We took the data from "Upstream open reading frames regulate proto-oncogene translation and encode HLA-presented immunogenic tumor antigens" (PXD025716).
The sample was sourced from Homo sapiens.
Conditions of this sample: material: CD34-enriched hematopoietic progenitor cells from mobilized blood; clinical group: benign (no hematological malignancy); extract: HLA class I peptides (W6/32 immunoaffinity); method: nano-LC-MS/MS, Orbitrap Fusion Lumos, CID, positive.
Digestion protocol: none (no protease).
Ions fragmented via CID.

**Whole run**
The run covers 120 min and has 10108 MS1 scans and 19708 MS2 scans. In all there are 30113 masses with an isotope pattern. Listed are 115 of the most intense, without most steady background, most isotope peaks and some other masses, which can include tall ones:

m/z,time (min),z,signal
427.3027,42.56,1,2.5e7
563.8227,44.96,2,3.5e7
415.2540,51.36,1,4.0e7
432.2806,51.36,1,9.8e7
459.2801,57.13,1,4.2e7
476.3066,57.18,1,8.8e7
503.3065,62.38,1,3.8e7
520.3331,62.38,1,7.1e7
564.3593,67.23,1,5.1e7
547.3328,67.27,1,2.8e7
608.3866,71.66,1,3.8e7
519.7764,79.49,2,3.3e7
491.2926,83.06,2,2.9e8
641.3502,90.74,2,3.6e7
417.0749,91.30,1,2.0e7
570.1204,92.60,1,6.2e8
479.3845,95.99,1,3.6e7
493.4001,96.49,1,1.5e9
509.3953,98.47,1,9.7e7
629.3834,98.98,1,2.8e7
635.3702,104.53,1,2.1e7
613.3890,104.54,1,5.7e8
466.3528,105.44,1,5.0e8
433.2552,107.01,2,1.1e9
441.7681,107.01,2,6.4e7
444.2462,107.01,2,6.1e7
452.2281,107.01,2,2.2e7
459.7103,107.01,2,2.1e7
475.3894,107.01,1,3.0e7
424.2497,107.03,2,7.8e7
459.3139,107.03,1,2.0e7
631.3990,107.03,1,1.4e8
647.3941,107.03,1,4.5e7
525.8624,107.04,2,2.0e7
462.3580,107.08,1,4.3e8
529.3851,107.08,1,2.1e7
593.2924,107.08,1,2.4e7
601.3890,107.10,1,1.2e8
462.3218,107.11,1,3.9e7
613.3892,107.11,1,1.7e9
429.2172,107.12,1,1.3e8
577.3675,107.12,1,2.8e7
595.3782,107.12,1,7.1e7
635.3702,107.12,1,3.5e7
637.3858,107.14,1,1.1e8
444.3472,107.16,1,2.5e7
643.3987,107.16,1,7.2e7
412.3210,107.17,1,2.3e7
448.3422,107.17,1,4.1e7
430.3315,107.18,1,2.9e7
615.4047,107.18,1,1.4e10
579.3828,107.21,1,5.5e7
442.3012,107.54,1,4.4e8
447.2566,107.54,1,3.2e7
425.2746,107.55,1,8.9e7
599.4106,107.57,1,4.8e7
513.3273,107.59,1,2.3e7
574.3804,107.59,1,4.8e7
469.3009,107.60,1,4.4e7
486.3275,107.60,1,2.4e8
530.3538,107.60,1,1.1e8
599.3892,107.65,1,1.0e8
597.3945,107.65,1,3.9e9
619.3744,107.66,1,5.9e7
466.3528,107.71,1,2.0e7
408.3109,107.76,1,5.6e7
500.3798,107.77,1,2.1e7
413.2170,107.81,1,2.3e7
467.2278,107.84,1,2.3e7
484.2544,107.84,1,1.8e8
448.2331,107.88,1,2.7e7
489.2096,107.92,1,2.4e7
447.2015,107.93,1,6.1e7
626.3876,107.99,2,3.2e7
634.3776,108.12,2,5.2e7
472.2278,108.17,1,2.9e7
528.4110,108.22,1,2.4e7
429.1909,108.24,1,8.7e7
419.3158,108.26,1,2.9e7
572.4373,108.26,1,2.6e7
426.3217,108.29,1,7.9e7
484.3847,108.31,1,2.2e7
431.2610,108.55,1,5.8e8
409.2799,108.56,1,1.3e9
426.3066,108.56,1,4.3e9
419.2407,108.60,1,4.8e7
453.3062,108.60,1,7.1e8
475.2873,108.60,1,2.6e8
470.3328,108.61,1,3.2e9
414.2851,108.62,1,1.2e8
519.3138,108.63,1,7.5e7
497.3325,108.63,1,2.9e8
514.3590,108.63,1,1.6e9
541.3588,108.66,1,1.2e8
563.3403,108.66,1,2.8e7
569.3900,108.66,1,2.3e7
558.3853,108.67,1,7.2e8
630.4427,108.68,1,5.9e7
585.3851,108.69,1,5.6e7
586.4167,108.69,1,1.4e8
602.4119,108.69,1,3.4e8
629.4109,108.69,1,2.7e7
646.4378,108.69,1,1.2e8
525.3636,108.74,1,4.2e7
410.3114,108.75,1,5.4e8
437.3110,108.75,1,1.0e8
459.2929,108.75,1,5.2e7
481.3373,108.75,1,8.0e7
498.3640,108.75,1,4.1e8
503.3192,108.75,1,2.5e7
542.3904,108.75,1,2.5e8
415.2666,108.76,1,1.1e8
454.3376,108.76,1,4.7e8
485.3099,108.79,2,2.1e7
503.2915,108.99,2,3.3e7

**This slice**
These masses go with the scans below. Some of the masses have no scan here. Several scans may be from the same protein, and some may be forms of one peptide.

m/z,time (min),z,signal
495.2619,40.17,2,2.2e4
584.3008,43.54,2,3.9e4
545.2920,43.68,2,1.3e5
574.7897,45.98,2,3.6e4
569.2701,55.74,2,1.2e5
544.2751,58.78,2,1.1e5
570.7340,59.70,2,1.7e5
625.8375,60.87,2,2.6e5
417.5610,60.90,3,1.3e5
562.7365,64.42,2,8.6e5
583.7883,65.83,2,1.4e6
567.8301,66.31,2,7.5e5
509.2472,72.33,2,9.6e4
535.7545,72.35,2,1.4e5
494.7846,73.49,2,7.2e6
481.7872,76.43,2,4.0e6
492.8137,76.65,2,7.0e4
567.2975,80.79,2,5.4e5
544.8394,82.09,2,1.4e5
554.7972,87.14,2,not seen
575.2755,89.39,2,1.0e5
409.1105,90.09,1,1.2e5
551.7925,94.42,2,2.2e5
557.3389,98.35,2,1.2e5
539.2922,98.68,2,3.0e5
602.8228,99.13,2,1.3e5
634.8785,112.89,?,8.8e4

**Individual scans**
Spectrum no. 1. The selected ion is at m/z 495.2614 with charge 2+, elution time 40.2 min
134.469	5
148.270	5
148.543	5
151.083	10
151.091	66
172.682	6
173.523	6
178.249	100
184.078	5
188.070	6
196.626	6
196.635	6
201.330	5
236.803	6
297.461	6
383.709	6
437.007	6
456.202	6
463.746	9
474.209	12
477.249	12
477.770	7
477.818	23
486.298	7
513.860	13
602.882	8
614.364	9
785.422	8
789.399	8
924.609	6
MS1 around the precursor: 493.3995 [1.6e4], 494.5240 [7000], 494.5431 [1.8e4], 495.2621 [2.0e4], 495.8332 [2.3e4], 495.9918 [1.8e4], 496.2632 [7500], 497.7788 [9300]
Proposed sequence: VTSRGIGNW (0.85)
Protein: Sortilin-related receptor (SORL1, Q92673)
Peaks accounted for:
614.364 → b6
785.422 → b8
789.399 → y7

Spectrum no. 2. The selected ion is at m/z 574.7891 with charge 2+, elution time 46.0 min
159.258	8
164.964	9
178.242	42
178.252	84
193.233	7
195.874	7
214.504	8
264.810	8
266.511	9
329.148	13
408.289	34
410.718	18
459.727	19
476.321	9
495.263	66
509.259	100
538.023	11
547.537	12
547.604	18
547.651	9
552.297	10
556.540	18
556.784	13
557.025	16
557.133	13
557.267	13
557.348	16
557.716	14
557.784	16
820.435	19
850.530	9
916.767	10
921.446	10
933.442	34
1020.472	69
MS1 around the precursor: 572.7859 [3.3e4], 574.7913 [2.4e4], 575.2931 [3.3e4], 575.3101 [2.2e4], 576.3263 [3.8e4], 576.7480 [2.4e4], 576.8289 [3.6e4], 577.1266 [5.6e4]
Proposed sequence: KSGYRIDFY (0.80)
Protein: Protein SET (SET, Q01105) (or a close relative), if the peptide is right
Peaks accounted for:
1020.472 → y8
933.442 → y7
820.435 → b7
410.718 → b7^2+
557.267 → y4
329.148 → y2

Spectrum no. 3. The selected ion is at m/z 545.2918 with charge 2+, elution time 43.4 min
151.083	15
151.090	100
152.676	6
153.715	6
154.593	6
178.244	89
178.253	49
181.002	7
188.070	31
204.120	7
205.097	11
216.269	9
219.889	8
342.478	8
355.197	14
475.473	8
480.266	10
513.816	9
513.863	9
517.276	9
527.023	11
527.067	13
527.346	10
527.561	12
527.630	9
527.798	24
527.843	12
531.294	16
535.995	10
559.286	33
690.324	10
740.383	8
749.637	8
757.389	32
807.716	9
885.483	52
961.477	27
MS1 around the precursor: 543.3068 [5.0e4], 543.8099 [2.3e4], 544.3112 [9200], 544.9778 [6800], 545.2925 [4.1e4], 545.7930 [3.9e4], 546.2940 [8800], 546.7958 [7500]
Proposed sequence: KALSMPEKW (0.99)
Protein: F-box only protein 7 (FBXO7, Q9Y3I1)
Peaks accounted for:
885.483 → b8
559.286 → y4
757.389 → b7
961.477 → y8
531.294 → b5
355.197 → int(PEK)
205.097 → y1
690.324 → y5

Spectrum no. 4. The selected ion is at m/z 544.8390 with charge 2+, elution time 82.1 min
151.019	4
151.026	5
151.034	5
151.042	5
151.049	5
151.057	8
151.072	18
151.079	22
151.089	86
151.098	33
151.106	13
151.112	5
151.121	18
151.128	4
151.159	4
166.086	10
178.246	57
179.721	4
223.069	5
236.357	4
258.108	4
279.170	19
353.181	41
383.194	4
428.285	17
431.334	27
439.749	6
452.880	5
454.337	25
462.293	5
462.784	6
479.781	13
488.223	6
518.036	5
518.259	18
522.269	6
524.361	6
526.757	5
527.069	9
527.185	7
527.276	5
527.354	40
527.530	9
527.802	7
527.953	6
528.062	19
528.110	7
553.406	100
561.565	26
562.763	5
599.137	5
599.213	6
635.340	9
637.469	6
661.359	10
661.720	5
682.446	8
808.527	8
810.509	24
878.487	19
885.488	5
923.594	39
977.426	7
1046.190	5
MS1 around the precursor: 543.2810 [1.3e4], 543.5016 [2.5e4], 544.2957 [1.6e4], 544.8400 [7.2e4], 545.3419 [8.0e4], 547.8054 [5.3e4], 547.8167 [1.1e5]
Proposed sequence: KVLLVEQLF (0.99)
Protein: Interferon-induced helicase C domain-containing protein 1 (IFIH1, Q9BYX4)
Peaks accounted for:
553.406 → b5
923.594 → b8
454.337 → b4
810.509 → b7
279.170 → y2
518.259 → y4-H2O
166.086 → y1
635.340 → y5
682.446 → b6
462.293 → b8^2+

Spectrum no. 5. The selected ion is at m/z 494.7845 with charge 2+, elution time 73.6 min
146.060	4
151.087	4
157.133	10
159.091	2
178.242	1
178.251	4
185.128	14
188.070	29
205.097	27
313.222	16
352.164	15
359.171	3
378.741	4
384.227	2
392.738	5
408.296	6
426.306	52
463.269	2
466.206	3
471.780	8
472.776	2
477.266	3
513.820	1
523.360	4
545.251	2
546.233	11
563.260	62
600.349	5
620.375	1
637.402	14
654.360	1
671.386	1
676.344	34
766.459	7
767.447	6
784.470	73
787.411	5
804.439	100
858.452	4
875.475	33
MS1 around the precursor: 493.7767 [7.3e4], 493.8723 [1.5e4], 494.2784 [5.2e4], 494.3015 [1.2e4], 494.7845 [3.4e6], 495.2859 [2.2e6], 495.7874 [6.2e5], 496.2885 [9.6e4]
Proposed sequence: IAKIPNFW (0.99)
Protein: Protein SET (SET, Q01105)
Peaks accounted for:
804.439 → y6
784.470 → b7
563.260 → y4
426.306 → b4
676.344 → y5
875.475 → y7
205.097 → y1
313.222 → b3
352.164 → y2
637.402 → b6
185.128 → b2
546.233 → y4-NH3
157.133 → a2
766.459 → b7-H2O
408.296 → b4-H2O
767.447 → b7-NH3
787.411 → y6-NH3
392.738 → b7^2+
523.360 → b5
858.452 → y7-NH3
466.206 → y3
359.171 → int(PNF)
159.091 → imm(W)
545.251 → y4-H2O
384.227 → b7-NH3^2+
620.375 → b6-NH3

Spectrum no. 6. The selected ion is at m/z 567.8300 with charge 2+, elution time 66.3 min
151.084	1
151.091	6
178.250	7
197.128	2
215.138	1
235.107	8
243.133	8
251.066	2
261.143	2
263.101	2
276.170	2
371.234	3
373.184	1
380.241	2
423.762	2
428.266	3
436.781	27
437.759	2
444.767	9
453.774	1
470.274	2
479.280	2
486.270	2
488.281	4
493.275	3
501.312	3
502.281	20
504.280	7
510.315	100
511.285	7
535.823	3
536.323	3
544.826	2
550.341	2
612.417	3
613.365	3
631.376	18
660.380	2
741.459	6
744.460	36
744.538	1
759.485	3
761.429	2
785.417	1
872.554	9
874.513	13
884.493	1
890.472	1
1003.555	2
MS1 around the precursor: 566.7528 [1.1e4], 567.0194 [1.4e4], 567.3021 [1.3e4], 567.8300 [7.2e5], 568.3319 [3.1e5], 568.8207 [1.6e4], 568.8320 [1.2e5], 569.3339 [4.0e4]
Proposed sequence: DFKIRTIEL (0.99)
Protein: Ras-related protein Rab-8A (RAB8A, P61006) (or a close relative)
Peaks accounted for:
510.315 → y8^2+
744.460 → y6
436.781 → y7^2+
502.281 → b8^2+
631.376 → y5
874.513 → b7
872.554 → y7
243.133 → y2-H2O
235.107 → a2
504.280 → b4
428.266 → y7-NH3^2+
613.365 → y5-H2O
501.312 → y8-H2O^2+
493.275 → b8-H2O^2+
1003.555 → b8
437.759 → b7^2+
197.128 → int(TI-H2O)
660.380 → b5
486.270 → b4-H2O
263.101 → b2
761.429 → b6
261.143 → y2
276.170 → int(FK)
215.138 → int(TI)
373.184 → b3-H2O

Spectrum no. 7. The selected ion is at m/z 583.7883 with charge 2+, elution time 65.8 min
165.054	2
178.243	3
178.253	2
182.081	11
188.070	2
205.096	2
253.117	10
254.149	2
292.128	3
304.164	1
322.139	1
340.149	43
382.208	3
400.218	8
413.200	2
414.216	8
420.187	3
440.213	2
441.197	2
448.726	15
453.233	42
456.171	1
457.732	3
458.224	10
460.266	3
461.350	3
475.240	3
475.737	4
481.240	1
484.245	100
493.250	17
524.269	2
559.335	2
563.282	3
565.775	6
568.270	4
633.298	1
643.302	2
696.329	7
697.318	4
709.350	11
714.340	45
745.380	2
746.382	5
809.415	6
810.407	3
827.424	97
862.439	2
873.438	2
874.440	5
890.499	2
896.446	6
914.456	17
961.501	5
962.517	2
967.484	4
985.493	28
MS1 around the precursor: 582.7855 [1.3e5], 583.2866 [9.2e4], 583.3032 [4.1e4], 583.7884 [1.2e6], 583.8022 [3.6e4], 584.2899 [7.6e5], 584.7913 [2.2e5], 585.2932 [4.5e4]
Proposed sequence: QTDIQGALSAY (0.99)
Protein: RNA polymerase-associated protein CTR9 homolog (CTR9, Q6PD62)
Peaks accounted for:
827.424 → b8
714.340 → b7
340.149 → y3
453.233 → y4
985.493 → b10
914.456 → b9
709.350 → y7
182.081 → y1
253.117 → y2
458.224 → b4
696.329 → b7-H2O
896.446 → b9-H2O
809.415 → b8-H2O
568.270 → b5-H2O
967.484 → b10-H2O
697.318 → b7-NH3
563.282 → y6-H2O
524.269 → y5
440.213 → b4-H2O
441.197 → b4-NH3
643.302 → b6
322.139 → y3-H2O

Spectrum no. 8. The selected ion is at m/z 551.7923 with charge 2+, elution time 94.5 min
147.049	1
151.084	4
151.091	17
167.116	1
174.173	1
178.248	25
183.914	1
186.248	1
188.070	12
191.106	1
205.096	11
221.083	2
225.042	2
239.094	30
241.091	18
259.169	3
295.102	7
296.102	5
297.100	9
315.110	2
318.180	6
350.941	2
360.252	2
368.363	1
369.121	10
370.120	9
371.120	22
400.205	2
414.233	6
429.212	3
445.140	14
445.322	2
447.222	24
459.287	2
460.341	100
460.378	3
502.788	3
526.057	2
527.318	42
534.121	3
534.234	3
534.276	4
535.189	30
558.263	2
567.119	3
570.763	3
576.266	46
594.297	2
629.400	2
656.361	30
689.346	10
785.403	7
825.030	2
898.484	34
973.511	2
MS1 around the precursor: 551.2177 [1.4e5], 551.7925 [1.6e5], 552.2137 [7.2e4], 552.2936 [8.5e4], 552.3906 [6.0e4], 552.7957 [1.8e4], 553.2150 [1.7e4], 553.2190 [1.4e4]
Proposed sequence: ATLQIEELW (0.99)
Protein: PMS1 protein homolog 1 (PMS1, P54277)
Peaks accounted for:
576.266 → y4
527.318 → b5
898.484 → b8
656.361 → b6
447.222 → y3
205.096 → y1
689.346 → y5
785.403 → b7
318.180 → y2
414.233 → b4
429.212 → y3-H2O

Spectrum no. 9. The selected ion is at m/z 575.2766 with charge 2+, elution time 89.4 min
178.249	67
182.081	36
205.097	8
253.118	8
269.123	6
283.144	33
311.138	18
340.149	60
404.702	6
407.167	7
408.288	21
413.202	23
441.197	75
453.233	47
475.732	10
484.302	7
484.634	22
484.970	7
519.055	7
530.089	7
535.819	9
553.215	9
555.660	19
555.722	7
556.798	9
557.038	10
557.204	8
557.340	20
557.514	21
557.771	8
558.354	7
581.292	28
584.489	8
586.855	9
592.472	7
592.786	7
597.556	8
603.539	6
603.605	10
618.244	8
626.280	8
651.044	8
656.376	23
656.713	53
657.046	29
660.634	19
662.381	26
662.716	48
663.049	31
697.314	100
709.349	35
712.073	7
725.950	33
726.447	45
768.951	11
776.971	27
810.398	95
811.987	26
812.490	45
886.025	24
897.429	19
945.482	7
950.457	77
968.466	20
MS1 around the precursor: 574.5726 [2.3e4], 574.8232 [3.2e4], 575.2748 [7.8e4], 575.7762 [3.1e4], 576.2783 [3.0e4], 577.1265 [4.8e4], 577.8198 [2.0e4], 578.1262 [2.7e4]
Relative to scan 7, the neutral mass is about 17.02 Da lighter. Recurring here: that scan's y1, y2, y3, y4 and y7. Shifted by that mass: scan 7's b4 to 441.197, b6 to 626.280, b7 to 697.314, b8 to 810.398, b9 to 897.429.
Proposed sequence: [Gln->pyro-Glu]-QTDIQGALSAY (0.99)
Protein: RNA polymerase-associated protein CTR9 homolog (CTR9, Q6PD62)
Peaks accounted for:
697.314 → b7
810.398 → b8
950.457 → b10-H2O
441.197 → b4
340.149 → y3
453.233 → y4
182.081 → y1
709.349 → y7
581.292 → y6
413.202 → a4
968.466 → b10
897.429 → b9
253.118 → y2
626.280 → b6

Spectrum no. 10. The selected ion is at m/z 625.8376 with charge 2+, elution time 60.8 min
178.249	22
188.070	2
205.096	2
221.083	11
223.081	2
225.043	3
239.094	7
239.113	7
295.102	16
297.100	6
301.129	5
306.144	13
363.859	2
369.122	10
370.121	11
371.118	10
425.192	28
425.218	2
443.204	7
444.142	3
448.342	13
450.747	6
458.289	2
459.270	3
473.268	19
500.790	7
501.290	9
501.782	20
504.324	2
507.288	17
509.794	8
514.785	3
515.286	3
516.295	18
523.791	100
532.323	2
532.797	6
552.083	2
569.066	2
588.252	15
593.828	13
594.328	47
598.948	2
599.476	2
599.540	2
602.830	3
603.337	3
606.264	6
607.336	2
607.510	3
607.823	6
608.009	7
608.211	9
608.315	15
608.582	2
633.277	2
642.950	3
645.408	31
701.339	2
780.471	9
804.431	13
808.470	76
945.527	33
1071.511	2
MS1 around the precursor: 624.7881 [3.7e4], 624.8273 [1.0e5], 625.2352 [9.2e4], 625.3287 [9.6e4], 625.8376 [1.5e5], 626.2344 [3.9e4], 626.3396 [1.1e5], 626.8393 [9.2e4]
Proposed sequence: RVYLLYHTW (0.99)
Protein: Dolichyldiphosphatase 1 (DOLPP1, Q86YN1)
Peaks accounted for:
523.791 → b8^2+
808.470 → b6
945.527 → b7
645.408 → b5
425.192 → y3-H2O
473.268 → b7^2+
588.252 → y4-H2O
306.144 → y2
780.471 → a6
443.204 → y3
239.113 → int(HT)
606.264 → y4
301.129 → int(YH)
515.286 → b8-H2O^2+ 13C
514.785 → b8-H2O^2+
532.323 → b4
701.339 → y5-H2O
504.324 → a4
205.096 → y1

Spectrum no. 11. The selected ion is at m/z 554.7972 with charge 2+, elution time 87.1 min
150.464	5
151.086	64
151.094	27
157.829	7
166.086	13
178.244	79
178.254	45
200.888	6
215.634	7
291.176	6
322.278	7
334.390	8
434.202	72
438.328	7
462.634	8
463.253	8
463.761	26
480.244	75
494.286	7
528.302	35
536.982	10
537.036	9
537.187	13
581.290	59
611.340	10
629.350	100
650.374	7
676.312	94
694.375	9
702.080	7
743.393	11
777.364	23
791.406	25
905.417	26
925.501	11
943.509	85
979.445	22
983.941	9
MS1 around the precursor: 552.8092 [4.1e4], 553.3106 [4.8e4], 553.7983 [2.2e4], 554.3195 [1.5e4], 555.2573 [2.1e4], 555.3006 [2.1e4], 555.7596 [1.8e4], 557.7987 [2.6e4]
Proposed sequence: VSVELTNSLF (0.99)
Protein: Junction plakoglobin (JUP, P14923)
Peaks accounted for:
629.350 → b6
943.509 → b9
480.244 → y4
581.290 → y5
528.302 → b5
166.086 → y1
743.393 → b7
925.501 → b9-H2O
611.340 → b6-H2O
694.375 → y6
Apparently also in the isolation window: M[Oxidation]GNPFLTQW [z=2] - y3 434.202, b6 676.312, b7 777.364, y6 791.406, b8 905.417

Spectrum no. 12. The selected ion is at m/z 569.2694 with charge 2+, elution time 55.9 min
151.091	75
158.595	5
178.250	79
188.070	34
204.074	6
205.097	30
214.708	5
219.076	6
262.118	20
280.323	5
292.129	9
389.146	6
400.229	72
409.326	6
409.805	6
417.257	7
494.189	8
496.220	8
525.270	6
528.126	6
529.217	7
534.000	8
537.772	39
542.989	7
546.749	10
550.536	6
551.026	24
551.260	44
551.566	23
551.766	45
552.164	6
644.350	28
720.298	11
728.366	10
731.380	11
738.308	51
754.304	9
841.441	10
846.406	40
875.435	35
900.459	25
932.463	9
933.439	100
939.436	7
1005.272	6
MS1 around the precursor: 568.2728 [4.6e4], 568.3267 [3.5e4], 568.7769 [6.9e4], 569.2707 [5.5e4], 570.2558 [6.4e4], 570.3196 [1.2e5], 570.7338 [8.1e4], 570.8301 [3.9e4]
Proposed sequence: RAATPFSDSW (0.99)
Protein: Store-operated calcium entry-associated regulatory factor (SARAF, Q96BY9)
Peaks accounted for:
933.439 → b9
400.229 → b4
738.308 → y6
846.406 → b8
205.097 → y1
644.350 → b6
731.380 → b7
720.298 → y6-H2O
292.129 → y2
494.189 → y4
389.146 → y3-H2O

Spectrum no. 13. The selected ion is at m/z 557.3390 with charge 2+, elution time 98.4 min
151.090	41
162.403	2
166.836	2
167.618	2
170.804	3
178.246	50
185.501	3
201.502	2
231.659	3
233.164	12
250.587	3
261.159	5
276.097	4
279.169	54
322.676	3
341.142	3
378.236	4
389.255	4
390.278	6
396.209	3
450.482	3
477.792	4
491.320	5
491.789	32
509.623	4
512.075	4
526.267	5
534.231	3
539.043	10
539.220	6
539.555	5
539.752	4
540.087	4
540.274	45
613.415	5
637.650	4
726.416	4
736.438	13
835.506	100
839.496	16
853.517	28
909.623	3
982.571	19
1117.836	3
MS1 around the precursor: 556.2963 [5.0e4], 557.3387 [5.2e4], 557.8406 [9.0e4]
Proposed sequence: FIKSFLVFI (0.99)
Protein: Exportin-2 (CSE1L, P55060)
Peaks accounted for:
835.506 → b7
279.169 → y2
491.789 → b8^2+
853.517 → y7
982.571 → b8
736.438 → b6
233.164 → a2
261.159 → b2
491.320 → y4
389.255 → b3
378.236 → y3

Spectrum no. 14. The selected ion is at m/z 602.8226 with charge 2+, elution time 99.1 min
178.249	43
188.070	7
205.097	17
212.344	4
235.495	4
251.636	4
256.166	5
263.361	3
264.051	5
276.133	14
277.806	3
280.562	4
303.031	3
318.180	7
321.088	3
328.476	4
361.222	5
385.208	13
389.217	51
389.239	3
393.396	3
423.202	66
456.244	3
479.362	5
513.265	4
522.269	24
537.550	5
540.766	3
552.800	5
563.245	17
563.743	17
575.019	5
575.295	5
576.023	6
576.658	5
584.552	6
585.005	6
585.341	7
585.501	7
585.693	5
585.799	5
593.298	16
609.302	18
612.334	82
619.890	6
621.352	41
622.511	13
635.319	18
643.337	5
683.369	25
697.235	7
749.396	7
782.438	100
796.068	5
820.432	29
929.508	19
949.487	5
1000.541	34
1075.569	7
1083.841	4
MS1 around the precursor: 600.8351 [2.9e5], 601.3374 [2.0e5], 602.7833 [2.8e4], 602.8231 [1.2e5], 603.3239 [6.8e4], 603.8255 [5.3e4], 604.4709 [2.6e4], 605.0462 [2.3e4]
Proposed sequence: ALAEAGVAVFAW (0.99)
Protein: S-adenosylhomocysteine hydrolase-like protein 1 (AHCYL1, O43865)
Peaks accounted for:
782.438 → b9
612.334 → b7
423.202 → y3
389.217 → int(AVFA)
1000.541 → b11
820.432 → y8
683.369 → b8
522.269 → y4
929.508 → b10
205.097 → y1
276.133 → y2
385.208 → b4
749.396 → y7
318.180 → int(AVF)
256.166 → b3
513.265 → b6
456.244 → b5

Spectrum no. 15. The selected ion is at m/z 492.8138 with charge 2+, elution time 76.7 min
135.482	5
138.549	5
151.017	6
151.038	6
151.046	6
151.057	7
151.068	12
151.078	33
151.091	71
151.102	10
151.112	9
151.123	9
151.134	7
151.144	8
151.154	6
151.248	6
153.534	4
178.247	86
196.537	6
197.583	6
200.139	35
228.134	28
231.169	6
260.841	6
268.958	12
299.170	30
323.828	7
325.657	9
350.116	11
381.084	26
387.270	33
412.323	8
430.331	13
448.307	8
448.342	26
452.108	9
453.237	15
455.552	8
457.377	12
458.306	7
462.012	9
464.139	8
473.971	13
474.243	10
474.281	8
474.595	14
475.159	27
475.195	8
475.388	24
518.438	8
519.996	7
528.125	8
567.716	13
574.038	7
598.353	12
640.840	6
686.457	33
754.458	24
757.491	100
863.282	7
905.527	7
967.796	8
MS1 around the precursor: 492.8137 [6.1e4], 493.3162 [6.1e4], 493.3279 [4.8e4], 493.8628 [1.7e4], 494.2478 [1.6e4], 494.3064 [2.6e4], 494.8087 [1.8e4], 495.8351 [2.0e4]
Proposed sequence: NIASLVRLV (0.98)
Protein: BTB/POZ domain-containing protein KCTD2 (KCTD2, Q14681)
Peaks accounted for:
757.491 → y7
200.139 → a2
387.270 → y3
686.457 → y6
299.170 → b3
228.134 → b2
754.458 → b7
598.353 → b6
231.169 → y2

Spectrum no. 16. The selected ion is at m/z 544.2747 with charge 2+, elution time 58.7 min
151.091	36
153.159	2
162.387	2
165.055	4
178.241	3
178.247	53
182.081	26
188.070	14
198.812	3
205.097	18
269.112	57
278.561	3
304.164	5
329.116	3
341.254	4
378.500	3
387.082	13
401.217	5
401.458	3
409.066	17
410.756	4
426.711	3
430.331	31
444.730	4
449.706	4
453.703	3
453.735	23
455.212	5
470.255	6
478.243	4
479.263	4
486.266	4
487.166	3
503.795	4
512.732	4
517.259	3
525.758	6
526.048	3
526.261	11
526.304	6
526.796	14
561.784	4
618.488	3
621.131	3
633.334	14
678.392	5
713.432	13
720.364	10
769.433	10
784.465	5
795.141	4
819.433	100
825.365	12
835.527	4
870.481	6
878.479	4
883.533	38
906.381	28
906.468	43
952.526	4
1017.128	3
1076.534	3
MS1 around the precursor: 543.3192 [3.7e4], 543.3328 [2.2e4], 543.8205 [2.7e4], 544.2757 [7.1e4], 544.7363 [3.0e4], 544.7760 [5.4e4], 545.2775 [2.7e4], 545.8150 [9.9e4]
Proposed sequence: RSLEFSVSY (0.99)
Protein: Importin-11 (IPO11, Q9UI26)
Peaks accounted for:
819.433 → b7
269.112 → y2
906.468 → b8
182.081 → y1
453.735 → b8^2+
633.334 → b5
720.364 → b6
455.212 → y4
401.217 → b7-H2O^2+
444.730 → b8-H2O^2+
486.266 → b4

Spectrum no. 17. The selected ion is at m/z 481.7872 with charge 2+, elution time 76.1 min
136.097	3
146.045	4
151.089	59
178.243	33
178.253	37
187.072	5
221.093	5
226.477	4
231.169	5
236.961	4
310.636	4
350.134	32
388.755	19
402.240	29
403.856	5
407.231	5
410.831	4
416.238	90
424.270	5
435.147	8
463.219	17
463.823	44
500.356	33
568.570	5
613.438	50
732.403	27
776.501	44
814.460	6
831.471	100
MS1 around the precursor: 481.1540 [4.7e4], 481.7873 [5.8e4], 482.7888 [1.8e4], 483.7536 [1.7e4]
Proposed sequence: DAYIRIVL (0.99)
Protein: Engulfment and cell motility protein 1 (ELMO1, Q92556)
Peaks accounted for:
831.471 → b7
416.238 → b7^2+
613.438 → y5
776.501 → y6
500.356 → y4
350.134 → b3
732.403 → b6
388.755 → y6^2+
463.219 → b4
407.231 → b7-H2O^2+
187.072 → b2
424.270 → y7^2+
231.169 → y2

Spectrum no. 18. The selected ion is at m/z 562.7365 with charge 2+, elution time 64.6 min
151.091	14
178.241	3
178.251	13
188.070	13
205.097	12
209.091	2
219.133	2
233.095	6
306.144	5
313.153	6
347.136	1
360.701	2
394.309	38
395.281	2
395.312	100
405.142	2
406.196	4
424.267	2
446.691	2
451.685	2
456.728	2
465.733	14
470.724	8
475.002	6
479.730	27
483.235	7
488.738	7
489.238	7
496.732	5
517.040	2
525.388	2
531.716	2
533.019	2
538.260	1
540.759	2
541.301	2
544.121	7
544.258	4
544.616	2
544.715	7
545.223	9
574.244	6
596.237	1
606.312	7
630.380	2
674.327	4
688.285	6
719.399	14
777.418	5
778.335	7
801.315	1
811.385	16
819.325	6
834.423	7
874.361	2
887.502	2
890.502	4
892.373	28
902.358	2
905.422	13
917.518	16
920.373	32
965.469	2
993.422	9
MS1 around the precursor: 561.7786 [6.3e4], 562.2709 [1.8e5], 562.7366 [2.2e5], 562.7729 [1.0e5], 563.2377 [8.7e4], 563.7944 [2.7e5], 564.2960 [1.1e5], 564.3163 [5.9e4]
Proposed sequence: MTNGFHMTW (0.99)
Protein: Tubulin polyglutamylase complex subunit 2 (TPGS2, Q68CL5)
Peaks accounted for:
920.373 → b8
892.373 → y7
205.097 → y1
993.422 → y8
778.335 → y6
233.095 → b2
688.285 → b6
819.325 → b7
574.244 → y4
306.144 → y2
451.685 → b8-H2O^2+
446.691 → y7^2+
874.361 → y7-H2O
902.358 → b8-H2O
801.315 → b7-H2O
347.136 → b3

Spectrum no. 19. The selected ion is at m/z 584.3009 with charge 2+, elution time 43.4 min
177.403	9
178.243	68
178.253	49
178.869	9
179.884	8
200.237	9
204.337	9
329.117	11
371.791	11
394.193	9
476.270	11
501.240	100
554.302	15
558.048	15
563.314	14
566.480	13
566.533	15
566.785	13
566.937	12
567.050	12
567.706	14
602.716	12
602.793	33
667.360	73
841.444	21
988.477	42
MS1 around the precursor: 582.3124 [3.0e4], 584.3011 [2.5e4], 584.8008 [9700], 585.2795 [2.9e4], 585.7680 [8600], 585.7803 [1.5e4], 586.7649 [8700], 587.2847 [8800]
Proposed sequence: none found

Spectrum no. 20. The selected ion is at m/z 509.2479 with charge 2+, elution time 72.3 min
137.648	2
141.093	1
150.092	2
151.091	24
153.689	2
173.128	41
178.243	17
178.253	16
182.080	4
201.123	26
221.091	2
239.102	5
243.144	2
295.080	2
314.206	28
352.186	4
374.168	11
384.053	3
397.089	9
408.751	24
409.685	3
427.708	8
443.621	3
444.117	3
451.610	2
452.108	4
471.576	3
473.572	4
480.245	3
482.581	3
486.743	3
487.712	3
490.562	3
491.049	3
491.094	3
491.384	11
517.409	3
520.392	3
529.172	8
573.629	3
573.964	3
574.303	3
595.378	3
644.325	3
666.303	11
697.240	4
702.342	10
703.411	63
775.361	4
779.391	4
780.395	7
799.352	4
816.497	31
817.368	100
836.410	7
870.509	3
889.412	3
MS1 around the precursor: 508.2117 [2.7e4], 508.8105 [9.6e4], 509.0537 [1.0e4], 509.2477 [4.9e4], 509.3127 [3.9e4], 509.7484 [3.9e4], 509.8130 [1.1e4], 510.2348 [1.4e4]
Proposed sequence: VTQSYSIGY (0.85) / YSNLTSLGY (0.10)
Protein: DNA damage-induced apoptosis suppressor protein (DDIAS, Q8IXT1)
Peaks accounted for (top candidate):
817.368 → y7
173.128 → a2
201.123 → b2
666.303 → b6
836.410 → b8
239.102 → y2
352.186 → y3
182.080 → y1
799.352 → y7-H2O
779.391 → b7
221.091 → y2-H2O

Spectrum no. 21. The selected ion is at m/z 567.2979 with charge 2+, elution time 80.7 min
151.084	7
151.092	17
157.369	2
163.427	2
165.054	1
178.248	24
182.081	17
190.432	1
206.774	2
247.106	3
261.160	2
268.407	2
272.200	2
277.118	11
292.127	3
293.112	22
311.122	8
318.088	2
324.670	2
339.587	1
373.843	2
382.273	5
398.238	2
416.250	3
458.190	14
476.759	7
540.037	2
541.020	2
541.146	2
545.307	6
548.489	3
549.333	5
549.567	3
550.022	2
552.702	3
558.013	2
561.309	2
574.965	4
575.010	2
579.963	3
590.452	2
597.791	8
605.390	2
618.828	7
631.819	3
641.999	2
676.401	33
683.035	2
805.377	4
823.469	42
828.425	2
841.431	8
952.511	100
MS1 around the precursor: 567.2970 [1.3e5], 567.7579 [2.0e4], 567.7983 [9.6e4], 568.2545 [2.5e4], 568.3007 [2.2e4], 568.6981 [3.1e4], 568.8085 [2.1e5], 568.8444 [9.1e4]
Proposed sequence: KSLSFLFEY (0.99)
Protein: Splicing factor 3B subunit 1 (SF3B1, O75533)
Peaks accounted for:
952.511 → b8
823.469 → b7
676.401 → b6
293.112 → y2-H2O
182.081 → y1
458.190 → y3
277.118 → int(FE)
311.122 → y2
476.759 → b8^2+
545.307 → b5-H2O
805.377 → y6
416.250 → b4
398.238 → b4-H2O
261.160 → int(FL)

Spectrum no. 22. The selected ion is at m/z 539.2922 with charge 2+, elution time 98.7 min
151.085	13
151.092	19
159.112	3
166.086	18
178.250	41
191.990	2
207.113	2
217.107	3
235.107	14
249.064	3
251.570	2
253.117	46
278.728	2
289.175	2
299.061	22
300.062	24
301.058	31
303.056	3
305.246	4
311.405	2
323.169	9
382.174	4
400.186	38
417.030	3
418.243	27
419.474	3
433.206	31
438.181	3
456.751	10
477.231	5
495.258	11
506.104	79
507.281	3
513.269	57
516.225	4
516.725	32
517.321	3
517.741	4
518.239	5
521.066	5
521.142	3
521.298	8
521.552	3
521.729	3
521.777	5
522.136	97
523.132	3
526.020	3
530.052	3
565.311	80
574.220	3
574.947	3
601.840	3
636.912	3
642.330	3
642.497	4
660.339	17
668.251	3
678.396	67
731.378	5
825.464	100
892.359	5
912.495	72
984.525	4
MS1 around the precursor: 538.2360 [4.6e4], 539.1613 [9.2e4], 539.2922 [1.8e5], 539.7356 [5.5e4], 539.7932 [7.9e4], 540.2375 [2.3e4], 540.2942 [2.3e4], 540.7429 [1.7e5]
Proposed sequence: KAFAFLFSF (0.99)
Protein: Zinc finger protein 490 (ZNF490, Q9ULM2)
Peaks accounted for:
825.464 → b7
565.311 → b5
912.495 → b8
678.396 → b6
513.269 → y4
253.117 → y2
400.186 → y3
418.243 → b4
166.086 → y1
660.339 → y5
235.107 → y2-H2O
495.258 → y4-H2O
456.751 → b8^2+
731.378 → y6
382.174 → y3-H2O
642.330 → y5-H2O

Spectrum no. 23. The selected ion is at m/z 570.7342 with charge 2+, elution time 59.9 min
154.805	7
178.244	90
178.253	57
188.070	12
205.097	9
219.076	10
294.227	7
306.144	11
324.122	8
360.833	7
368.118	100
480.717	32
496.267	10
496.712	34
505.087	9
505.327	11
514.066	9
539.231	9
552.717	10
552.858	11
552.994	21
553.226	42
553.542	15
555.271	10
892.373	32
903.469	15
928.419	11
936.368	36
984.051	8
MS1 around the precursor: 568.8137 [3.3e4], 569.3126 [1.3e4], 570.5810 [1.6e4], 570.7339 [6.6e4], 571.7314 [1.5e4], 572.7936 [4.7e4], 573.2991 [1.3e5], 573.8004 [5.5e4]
Compared with scan 18, the neutral mass is about 16.00 Da heavier. Recurring here: that scan's y1, y2 and y7. Shifted by that mass: that scan's b8 to 936.368.
Proposed sequence: M[Oxidation]TNGFHMTW (0.90)
Protein: Tubulin polyglutamylase complex subunit 2 (TPGS2, Q68CL5)
Peaks accounted for:
936.368 → b8
892.373 → y7
306.144 → y2
205.097 → y1

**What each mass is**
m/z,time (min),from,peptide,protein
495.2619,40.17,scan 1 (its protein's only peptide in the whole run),VTSRGIGNW,SORL1 (rests on one peptide)
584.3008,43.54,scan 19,unassigned,-
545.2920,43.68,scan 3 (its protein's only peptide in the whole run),KALSMPEKW,FBXO7 (rests on one peptide)
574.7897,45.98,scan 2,KSGYRIDFY (uncertain),"SET (or a close relative), if the peptide is right"
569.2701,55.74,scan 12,RAATPFSDSW,SARAF
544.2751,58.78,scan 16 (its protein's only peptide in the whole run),RSLEFSVSY,IPO11 (rests on one peptide)
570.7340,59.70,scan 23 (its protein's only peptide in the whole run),M[Oxidation]TNGFHMTW,TPGS2 (rests on one peptide)
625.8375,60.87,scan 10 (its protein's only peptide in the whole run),RVYLLYHTW,DOLPP1 (rests on one peptide)
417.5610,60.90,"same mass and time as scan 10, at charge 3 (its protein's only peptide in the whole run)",RVYLLYHTW,DOLPP1 (rests on one peptide)
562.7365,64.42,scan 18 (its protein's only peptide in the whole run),MTNGFHMTW,TPGS2 (rests on one peptide)
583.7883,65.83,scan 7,QTDIQGALSAY,CTR9
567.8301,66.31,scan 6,DFKIRTIEL,RAB8A (or a close relative)
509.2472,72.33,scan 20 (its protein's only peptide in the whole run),VTQSYSIGY,DDIAS (rests on one peptide)
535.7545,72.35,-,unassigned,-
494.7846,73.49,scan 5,IAKIPNFW,SET
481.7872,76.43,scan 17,DAYIRIVL,ELMO1
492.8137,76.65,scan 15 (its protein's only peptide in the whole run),NIASLVRLV,KCTD2 (rests on one peptide)
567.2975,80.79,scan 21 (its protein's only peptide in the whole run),KSLSFLFEY,SF3B1 (rests on one peptide)
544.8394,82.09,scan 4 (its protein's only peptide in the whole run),KVLLVEQLF,IFIH1 (rests on one peptide)
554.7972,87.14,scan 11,VSVELTNSLF,JUP
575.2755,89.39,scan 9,[Gln->pyro-Glu]-QTDIQGALSAY,CTR9
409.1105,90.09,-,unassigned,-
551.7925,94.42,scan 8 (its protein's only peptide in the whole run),ATLQIEELW,PMS1 (rests on one peptide)
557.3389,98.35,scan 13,FIKSFLVFI,CSE1L
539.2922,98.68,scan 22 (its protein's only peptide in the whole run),KAFAFLFSF,ZNF490 (rests on one peptide)
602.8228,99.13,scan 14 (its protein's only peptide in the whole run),ALAEAGVAVFAW,AHCYL1 (rests on one peptide)
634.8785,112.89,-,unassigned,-